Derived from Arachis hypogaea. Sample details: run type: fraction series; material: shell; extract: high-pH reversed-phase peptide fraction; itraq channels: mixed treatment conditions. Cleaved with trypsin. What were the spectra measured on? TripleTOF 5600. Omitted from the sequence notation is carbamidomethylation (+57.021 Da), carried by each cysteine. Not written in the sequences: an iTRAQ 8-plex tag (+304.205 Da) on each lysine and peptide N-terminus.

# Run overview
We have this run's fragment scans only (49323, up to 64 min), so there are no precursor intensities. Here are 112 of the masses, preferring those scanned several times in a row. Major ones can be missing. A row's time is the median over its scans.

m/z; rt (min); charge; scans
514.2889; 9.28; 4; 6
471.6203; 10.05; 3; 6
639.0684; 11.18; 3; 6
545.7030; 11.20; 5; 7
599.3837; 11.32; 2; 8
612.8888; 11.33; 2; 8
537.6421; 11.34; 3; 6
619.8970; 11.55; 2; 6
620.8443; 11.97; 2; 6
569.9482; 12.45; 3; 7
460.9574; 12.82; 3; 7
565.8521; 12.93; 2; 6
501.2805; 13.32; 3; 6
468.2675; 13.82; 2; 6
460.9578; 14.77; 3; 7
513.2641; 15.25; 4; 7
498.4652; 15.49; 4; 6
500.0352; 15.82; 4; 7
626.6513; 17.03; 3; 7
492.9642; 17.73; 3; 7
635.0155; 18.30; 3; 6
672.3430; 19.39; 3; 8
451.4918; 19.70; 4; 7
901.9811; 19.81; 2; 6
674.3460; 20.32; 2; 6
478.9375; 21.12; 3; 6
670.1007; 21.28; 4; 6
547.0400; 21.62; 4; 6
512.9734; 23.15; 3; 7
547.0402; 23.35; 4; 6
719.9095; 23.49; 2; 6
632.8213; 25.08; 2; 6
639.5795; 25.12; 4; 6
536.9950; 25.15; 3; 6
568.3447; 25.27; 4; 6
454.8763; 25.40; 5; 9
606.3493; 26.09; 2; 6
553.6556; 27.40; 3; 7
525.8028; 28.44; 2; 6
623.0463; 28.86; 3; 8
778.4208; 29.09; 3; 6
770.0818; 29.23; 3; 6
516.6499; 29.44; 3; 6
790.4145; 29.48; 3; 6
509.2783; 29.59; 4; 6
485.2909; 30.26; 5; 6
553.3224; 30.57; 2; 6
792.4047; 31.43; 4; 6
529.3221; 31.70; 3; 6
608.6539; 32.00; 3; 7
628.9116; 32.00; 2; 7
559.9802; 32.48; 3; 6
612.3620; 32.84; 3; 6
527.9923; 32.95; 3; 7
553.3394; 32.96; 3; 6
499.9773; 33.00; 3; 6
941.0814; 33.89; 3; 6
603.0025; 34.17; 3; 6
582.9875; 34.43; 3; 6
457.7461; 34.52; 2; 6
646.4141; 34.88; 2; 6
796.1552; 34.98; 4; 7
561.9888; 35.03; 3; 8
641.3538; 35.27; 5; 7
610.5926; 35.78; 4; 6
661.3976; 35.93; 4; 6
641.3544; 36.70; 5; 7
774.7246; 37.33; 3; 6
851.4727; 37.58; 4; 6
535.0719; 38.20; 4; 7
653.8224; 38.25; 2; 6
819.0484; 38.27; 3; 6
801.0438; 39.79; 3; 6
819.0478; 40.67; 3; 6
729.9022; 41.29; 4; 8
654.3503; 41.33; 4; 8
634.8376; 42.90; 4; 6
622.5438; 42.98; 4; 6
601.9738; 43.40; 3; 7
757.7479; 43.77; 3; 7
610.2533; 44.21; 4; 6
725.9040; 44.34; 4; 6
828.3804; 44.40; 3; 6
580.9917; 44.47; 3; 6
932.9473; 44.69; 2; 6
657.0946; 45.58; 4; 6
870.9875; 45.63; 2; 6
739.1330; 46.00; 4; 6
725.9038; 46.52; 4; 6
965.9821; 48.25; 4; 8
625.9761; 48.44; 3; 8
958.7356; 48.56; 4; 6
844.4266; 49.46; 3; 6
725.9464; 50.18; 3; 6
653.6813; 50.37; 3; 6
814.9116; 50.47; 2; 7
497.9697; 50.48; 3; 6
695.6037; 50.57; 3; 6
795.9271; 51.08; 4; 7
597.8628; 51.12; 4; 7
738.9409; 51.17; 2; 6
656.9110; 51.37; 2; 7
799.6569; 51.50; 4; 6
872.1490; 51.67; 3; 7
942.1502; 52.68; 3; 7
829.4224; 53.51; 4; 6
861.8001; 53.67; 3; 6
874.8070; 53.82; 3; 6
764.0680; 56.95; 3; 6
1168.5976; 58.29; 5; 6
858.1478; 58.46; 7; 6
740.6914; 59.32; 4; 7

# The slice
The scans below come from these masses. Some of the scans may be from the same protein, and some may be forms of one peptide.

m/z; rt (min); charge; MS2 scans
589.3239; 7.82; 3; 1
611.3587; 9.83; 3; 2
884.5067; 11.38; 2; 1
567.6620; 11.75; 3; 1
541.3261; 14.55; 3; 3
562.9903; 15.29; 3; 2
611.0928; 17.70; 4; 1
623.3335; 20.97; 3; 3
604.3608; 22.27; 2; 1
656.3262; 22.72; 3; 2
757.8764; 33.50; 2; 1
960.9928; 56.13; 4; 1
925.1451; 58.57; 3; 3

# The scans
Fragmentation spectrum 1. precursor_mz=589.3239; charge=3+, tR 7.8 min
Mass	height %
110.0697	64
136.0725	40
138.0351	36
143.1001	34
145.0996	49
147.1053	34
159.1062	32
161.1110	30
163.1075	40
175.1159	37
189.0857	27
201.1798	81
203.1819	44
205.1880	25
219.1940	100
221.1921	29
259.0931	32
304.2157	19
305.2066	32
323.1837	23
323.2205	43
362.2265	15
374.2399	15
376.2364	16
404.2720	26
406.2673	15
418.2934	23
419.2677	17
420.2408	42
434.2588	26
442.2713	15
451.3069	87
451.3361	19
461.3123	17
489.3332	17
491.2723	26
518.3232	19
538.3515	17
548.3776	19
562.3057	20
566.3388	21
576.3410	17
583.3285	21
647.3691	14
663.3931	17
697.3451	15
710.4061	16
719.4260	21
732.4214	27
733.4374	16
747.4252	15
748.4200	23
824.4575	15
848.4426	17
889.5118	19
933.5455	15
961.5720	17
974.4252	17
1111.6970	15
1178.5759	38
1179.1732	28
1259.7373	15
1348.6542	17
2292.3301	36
Putative peptide: no peptide assigned

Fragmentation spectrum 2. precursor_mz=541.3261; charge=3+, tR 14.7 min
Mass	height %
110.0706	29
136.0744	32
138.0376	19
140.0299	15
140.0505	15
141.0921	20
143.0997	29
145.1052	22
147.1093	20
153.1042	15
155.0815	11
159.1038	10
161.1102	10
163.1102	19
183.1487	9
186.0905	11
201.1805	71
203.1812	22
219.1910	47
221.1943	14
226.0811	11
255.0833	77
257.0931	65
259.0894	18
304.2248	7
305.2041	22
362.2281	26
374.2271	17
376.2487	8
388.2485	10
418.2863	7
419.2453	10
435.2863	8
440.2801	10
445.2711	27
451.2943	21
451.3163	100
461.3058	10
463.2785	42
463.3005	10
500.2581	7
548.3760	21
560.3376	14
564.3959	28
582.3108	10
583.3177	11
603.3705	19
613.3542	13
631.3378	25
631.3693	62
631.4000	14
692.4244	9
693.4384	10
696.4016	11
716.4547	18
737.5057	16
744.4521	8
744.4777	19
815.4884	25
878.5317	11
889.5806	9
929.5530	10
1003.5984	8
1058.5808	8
Putative peptide: GTPALANEIK (confidence 99%)
From: Coatomer subunit beta (Ahy_B09g094594, A0A444XBN7)
Peak assignments: y1 +K 451.3163, y2 +I 564.3959, y3 +E 693.4384, y5 +AN 878.5317, b1 +G 362.2281, b2 +T 463.2785, b3 +P 560.3376, b4 +A 631.3693, b5 +L 744.4521, b6 +A 815.4884, b7 +N 929.5530, b8 +E 1058.5808, b2-H2O 445.2711, b4-H2O 613.3542, a2 435.2863, a4 603.3705, a5 716.4547

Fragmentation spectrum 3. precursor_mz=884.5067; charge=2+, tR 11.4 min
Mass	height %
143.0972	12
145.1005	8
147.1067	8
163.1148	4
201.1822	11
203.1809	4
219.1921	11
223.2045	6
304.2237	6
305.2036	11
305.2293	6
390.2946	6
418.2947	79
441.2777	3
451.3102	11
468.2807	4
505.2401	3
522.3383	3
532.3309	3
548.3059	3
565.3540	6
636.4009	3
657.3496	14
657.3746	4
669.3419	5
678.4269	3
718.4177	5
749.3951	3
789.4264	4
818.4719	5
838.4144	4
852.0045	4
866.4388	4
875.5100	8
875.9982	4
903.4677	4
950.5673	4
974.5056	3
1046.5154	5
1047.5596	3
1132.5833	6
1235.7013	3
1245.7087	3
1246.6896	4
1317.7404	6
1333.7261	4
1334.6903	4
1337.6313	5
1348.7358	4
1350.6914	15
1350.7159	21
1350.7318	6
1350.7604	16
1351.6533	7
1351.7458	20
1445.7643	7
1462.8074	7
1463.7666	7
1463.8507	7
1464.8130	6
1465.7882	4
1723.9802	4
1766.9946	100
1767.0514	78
Putative peptide: INADANATGIAK isolated at M+1 (confidence 90%)
From: Cleavage and polyadenylation specificity factor 160 kDa subunit (Ahy_A05g023881, A0A445D4U0)
Peak assignments: y1 +K 451.3102, y2 +A 522.3383, b1 +I 418.2947, b2 +N 532.3309, b5 +ADA 789.4264, b6 +N 903.4677, b7 +A 974.5056, b9 +TG 1132.5833, a1 390.2946, parent 1766.9946

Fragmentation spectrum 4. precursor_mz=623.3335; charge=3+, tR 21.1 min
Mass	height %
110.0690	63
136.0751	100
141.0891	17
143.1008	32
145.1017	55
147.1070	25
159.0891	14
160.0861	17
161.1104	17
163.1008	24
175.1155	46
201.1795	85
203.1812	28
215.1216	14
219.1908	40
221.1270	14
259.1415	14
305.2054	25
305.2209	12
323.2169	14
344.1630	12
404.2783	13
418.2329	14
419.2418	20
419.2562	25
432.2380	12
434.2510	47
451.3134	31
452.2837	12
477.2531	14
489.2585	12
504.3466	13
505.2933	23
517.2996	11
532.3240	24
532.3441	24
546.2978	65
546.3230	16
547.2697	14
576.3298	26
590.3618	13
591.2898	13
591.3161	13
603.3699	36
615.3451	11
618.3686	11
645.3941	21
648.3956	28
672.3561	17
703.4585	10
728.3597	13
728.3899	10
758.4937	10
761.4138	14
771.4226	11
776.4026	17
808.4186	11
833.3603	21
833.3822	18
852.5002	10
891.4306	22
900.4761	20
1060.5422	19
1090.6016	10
Putative peptide: NLAVDGEGYVGAAATR (confidence 90%)
From: Nuclear pore complex protein (Ahy_A09g042844, A0A445BGY9)
Peak assignments: y1 +R 175.1155, y4 +AAT 418.2329, y6 +GA 546.2978, y8 +YV 808.4186, b1 +N 419.2562, b2 +L 532.3441, b3 +A 603.3699, b8 1060.5422, y2-NH3 259.1415, a2 504.3466, immonium Y 136.0751

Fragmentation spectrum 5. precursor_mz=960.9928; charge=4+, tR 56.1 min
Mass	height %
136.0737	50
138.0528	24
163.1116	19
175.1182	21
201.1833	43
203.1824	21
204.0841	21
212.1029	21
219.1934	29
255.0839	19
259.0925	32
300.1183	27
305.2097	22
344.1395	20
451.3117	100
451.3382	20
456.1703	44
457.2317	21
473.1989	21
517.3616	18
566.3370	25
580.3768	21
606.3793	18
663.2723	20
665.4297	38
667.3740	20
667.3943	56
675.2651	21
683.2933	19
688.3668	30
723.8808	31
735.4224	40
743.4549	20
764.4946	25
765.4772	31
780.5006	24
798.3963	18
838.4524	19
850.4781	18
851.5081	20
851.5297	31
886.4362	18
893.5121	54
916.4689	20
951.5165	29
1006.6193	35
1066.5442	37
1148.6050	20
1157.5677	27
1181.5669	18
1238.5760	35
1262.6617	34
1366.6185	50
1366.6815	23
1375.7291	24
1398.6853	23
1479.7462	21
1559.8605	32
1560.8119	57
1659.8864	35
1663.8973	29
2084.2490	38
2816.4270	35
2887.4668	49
Putative peptide: STLEDTDN[Deamidated]GQLEDIDIIPNEDMLLALSEK (confidence 85%)
From: DNA gyrase subunit A, chloroplastic/mitochondrial (Ahy_A10g047099, A0A445B1K5)
Peak assignments: y3 +SEK 667.3943, y5 +AL 851.5081, y12 1663.8973, b3 +STL 606.3793, b4 +E 735.4224, b8 1181.5669, b9 +G 1238.5760, b10 +Q 1366.6185

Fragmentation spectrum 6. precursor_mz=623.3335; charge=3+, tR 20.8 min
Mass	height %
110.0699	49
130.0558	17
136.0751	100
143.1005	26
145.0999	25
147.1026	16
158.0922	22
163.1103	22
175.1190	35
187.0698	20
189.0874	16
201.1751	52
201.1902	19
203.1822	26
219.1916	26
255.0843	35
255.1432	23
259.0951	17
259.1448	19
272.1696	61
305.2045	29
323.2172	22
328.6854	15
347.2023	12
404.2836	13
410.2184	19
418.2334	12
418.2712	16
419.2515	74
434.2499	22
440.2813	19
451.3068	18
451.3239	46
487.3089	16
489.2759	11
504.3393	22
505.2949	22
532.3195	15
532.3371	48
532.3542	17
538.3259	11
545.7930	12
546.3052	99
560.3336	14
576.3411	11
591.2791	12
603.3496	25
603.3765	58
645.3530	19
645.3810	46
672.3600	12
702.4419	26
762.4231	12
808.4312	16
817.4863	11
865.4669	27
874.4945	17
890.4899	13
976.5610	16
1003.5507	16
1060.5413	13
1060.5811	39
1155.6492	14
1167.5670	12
Same precursor as scan 4 and at about the same time. The peaks in common include that scan's b1, b2, b3, b8, y1, y4, y6 and y8.
Putative peptide: NLAVDGEGYVGAAATR (confidence 99%)
From: Nuclear pore complex protein (Ahy_A09g042844, A0A445BGY9)
Peak assignments: y1 +R 175.1190, y3 +AT 347.2023, y4 +A 418.2334, y5 +A 489.2759, y6 +G 546.3052, y8 +YV 808.4312, y9 +G 865.4669, b1 +N 419.2515, b2 +L 532.3371, b3 +A 603.3765, b4 +V 702.4419, b5 +D 817.4863, b6 +G 874.4945, b7 +E 1003.5507, b8 +G 1060.5413, y1-NH3 158.0922, y2-NH3 259.1448, a2 504.3393, immonium Y 136.0751

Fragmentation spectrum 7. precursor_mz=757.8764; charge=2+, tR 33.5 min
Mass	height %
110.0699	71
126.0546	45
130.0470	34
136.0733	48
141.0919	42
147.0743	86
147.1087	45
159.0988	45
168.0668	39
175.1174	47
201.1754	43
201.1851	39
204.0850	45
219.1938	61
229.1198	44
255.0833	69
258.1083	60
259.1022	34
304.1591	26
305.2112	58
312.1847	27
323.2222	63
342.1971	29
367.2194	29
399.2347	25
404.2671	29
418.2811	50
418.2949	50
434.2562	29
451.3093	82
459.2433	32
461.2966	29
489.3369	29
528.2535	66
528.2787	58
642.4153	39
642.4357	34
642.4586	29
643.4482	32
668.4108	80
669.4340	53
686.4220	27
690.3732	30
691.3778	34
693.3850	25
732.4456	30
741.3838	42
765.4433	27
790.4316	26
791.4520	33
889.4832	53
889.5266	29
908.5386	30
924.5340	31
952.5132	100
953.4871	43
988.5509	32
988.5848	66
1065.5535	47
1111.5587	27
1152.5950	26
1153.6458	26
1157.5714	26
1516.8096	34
Putative peptide: LASDFNLSSEQ (confidence 25%)
From: Uncharacterized protein (Ahy_A01g000418, A0A445EKH1), if the peptide is right
Peak assignments: y1 +Q 147.0743, b1 +L 418.2949, b2 +A 489.3369, b6 952.5132, y2-H2O 258.1083, tag ion 305.2112

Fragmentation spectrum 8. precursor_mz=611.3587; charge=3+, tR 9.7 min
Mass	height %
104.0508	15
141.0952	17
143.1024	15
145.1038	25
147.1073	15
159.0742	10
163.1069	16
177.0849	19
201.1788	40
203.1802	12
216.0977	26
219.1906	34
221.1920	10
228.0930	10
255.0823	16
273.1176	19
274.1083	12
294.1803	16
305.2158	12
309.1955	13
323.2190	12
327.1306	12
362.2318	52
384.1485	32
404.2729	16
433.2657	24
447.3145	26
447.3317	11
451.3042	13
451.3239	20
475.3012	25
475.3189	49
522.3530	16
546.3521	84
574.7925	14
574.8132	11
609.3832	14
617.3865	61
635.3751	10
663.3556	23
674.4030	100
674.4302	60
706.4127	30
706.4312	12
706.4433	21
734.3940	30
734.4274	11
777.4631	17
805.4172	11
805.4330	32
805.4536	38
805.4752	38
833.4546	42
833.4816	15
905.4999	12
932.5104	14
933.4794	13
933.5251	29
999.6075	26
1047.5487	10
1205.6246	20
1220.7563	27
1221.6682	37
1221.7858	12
Putative peptide: QTEAVPPVPSAK (confidence 90%)
From: Elongation factor 1-gamma (Ahy_B08g089274, A0A444XX41)
Peak assignments: y2 +AK 522.3530, y3 +S 609.3832, y4 +P 706.4433, y7 +PPV 999.6075, b1 +Q 433.2657, b3 +TE 663.3556, b4 +A 734.3940, b5 +V 833.4546

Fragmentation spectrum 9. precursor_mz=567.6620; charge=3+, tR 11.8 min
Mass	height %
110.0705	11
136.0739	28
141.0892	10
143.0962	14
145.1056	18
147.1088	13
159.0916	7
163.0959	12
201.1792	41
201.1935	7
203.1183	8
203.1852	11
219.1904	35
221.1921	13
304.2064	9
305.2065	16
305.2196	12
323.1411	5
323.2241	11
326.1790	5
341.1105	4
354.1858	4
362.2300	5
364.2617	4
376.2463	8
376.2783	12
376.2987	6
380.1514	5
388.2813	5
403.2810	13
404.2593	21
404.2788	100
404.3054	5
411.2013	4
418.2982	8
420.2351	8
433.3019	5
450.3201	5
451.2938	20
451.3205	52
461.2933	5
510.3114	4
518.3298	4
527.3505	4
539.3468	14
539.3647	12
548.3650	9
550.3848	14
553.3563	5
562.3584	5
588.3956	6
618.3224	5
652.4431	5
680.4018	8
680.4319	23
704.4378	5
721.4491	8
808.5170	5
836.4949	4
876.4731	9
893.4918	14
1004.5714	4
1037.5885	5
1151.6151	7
Putative peptide: VYIQGDGNVK (confidence 99%)
From: NmrA-like domain-containing protein (Ahy_Scaffold1g106741, A0A444WRT8)
Peak assignments: y1 +K 451.3205, y2 +V 550.3848, y4 +GN 721.4491, y6 +GD 893.4918, b1 +V 404.2788, b3 +YI 680.4319, b8 1151.6151, y4-NH3 704.4378, y6-NH3 876.4731, a2 539.3468, a3 652.4431, immonium Y 136.0739

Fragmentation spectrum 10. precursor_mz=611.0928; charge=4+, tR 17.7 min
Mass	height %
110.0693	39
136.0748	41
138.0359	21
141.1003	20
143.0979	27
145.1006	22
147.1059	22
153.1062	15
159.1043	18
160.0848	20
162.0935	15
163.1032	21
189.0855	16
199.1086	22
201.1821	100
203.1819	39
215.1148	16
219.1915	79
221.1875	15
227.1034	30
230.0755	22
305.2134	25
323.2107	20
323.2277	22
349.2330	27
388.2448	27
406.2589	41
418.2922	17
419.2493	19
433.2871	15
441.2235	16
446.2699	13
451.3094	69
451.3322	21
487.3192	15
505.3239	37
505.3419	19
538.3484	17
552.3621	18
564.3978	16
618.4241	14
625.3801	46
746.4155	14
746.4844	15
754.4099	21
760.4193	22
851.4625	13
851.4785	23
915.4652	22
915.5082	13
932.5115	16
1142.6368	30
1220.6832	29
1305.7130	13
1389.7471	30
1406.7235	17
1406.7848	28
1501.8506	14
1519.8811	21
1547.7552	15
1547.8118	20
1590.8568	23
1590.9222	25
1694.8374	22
Putative peptide: LVERPQN[Deamidated]YTLAPESSK (confidence 80%); LVERPQ[Deamidated]NYTLAPESSK (confidence 15%)
The doubt is over which residue is modified.
From: Coatomer subunit beta (Ahy_B09g094594, A0A444XBN7)
Peak assignments for the leading candidate: y1 +K 451.3094, y2 +S 538.3484, y3 +S 625.3801, y4 +E 754.4099, y5 +P 851.4785, b1 +L 418.2922, b7 1142.6368, b8 +Y 1305.7130, b9 +T 1406.7848, b10^2 +L 760.4193, b11 +A 1590.8568, b9-NH3 1389.7471, b10-H2O 1501.8506, a3 618.4241, immonium Y 136.0748

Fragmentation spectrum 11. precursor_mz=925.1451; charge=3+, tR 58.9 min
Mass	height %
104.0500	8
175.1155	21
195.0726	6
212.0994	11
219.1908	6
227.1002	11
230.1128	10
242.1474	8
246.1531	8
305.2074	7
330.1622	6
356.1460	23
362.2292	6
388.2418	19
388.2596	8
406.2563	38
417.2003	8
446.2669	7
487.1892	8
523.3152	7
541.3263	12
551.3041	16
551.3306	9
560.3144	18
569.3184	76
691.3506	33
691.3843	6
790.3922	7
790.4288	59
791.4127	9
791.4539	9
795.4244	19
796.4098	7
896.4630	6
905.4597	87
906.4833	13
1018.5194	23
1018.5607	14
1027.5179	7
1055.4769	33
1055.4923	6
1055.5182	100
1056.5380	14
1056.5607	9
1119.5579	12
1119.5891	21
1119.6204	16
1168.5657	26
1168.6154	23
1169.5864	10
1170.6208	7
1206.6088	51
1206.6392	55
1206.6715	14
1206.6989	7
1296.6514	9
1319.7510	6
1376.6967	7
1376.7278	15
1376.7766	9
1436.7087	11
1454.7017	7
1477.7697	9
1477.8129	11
Putative peptide: TYPEEMIQTGISTIDVMNSIAR (confidence 99%)
From: Vacuolar proton pump subunit B (Ahy_A09g041904, A0A445BE58)
Peak assignments: y1 +R 175.1155, y2 +A 246.1531, y4 +SI 446.2669, y5 +N 560.3144, y6 +M 691.3506, y7 +V 790.4288, y8 +D 905.4597, y9 +I 1018.5194, y10 +T 1119.5891, y11 +S 1206.6088, y13 +GI 1376.7278, y14 +T 1477.7697, b1 +T 406.2563, b2 +Y 569.3184, b4 +PE 795.4244, b6 +EM 1055.4923, b7 +I 1168.5657, b8 +Q 1296.6514, b10 +TG 1454.7017, b2-H2O 551.3041, b10-H2O 1436.7087, a2 541.3263, int. QT-H2O 212.0994, int. PE 227.1002, int. QT 230.1128, int. IQ 242.1474, int. TID 330.1622, immonium M 104.0500

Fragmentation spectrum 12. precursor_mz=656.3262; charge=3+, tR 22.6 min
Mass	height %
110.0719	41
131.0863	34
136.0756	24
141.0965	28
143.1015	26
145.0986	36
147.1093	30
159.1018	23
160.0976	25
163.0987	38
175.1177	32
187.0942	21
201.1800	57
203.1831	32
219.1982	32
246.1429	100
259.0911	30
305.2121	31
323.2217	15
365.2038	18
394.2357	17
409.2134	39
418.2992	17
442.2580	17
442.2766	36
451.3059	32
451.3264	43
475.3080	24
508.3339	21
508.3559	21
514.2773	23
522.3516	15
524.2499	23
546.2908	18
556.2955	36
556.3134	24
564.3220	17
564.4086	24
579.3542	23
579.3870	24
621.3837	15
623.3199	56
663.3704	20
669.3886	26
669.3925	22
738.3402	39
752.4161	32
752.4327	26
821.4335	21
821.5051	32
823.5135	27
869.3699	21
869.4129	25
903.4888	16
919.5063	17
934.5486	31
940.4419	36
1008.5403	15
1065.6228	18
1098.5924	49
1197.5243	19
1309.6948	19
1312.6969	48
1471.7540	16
Putative peptide: HNLTQEAMDVDSFR (confidence 99%)
From: Pseudouridine synthase I TruA alpha/beta domain-containing protein (Ahy_B01g055209, A0A445AVI6)
Peak assignments: y1 +R 175.1177, y3 +SF 409.2134, y4 +D 524.2499, y5 +V 623.3199, y6 +D 738.3402, y7 +M 869.3699, y10 +QEA 1197.5243, b1 +H 442.2766, b2 +N 556.3134, b3 +L 669.3925, b6^2 +TQE 514.2773, b7 +A 1098.5924, b4-H2O 752.4327, immonium H 110.0719, tag ion 305.2121

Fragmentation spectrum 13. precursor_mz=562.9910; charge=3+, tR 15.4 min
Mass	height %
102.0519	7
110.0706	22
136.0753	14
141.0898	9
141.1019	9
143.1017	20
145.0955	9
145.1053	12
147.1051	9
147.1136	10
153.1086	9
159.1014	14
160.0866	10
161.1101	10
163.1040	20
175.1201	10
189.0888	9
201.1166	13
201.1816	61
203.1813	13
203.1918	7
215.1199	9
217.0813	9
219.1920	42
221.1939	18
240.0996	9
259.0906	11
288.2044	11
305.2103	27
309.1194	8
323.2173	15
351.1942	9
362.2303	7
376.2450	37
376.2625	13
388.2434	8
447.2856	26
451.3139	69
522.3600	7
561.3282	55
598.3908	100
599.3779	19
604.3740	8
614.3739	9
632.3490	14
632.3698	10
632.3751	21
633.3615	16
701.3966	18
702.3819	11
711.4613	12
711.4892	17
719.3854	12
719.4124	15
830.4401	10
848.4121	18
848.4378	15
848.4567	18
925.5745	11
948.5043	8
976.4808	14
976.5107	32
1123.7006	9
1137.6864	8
Putative peptide: AANASEQIFK (confidence 99%)
From: HECT-type E3 ubiquitin transferase (Ahy_B03g062033, A0A444ZT46)
Peak assignments: y1 +K 451.3139, y2 +F 598.3908, y3 +I 711.4613, b1 +A 376.2450, b2 +A 447.2856, b3 +N 561.3282, b4 +A 632.3698, b5 +S 719.4124, b6 +E 848.4378, b7 +Q 976.5107, b5-H2O 701.3966, b5-NH3 702.3819, b6-H2O 830.4401, a4 604.3740, a7 948.5043, tag ion 305.2103

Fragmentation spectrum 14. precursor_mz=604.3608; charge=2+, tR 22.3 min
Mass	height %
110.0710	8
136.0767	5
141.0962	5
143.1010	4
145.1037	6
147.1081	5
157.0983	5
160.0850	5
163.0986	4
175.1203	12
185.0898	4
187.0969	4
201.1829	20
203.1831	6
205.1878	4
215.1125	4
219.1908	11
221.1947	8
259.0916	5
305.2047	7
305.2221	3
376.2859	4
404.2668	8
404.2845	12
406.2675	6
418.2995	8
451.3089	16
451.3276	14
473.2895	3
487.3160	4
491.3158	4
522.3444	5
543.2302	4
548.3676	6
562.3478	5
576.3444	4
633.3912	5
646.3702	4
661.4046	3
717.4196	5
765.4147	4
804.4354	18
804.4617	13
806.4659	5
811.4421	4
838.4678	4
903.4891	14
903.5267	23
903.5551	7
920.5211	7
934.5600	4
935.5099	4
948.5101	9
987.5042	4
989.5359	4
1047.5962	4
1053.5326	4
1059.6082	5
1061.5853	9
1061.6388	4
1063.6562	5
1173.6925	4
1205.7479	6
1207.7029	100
Putative peptide: VSAAMLGVR (confidence 90%)
From: Nuclear pore complex protein (Ahy_A09g042844, A0A445BGY9)
Peak assignments: y1 +R 175.1203, y6 646.3702, y7 +A 717.4196, y8 +S 804.4354, b1 +V 404.2845, b2 +S 491.3158, b3 +A 562.3478, b4 +A 633.3912, a1 376.2859

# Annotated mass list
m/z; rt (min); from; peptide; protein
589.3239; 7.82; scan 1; no label; -
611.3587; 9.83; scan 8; QTEAVPPVPSAK; Elongation factor 1-gamma (A0A444XX41)
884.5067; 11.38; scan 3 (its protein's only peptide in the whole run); INADANATGIAK isolated at M+1; Cleavage and polyadenylation specificity factor 160 kDa subunit (A0A445D4U0) (rests on one peptide)
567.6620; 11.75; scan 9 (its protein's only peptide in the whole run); VYIQGDGNVK; NmrA-like domain-containing protein (A0A444WRT8) (rests on one peptide)
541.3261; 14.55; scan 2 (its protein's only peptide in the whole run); GTPALANEIK; Coatomer subunit beta (A0A444XBN7) (rests on one peptide)
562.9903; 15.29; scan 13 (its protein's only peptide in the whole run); AANASEQIFK; HECT-type E3 ubiquitin transferase (A0A444ZT46) (rests on one peptide)
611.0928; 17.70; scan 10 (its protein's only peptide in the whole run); LVERPQN[Deamidated]YTLAPESSK (site uncertain); Coatomer subunit beta (A0A444XBN7) (rests on one peptide)
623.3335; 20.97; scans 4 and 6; NLAVDGEGYVGAAATR; Nuclear pore complex protein (A0A445BGY9)
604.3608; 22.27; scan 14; VSAAMLGVR; Nuclear pore complex protein (A0A445BGY9)
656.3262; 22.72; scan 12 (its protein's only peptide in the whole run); HNLTQEAMDVDSFR; Pseudouridine synthase I TruA alpha/beta domain-containing protein (A0A445AVI6) (rests on one peptide)
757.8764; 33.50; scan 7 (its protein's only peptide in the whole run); LASDFNLSSEQ (only a guess); Uncharacterized protein (A0A445EKH1), if the peptide is right (rests on one peptide)
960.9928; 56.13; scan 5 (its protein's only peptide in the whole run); STLEDTDN[Deamidated]GQLEDIDIIPNEDMLLALSEK; DNA gyrase subunit A, chloroplastic/mitochondrial (A0A445B1K5) (rests on one peptide)
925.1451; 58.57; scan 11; TYPEEMIQTGISTIDVMNSIAR; Vacuolar proton pump subunit B (A0A445BE58)

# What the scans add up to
- Scans 2 and 10: 2 peptides of Coatomer subunit beta (Ahy_B09g094594, A0A444XBN7). These scans cover residues 14-23 and 771-786 of its 976 residues.
- Scans 4, 6 and 14: 2 peptides of Nuclear pore complex protein (Ahy_A09g042844, A0A445BGY9). These scans cover residues 260-268 and 632-647 of its 1372 residues.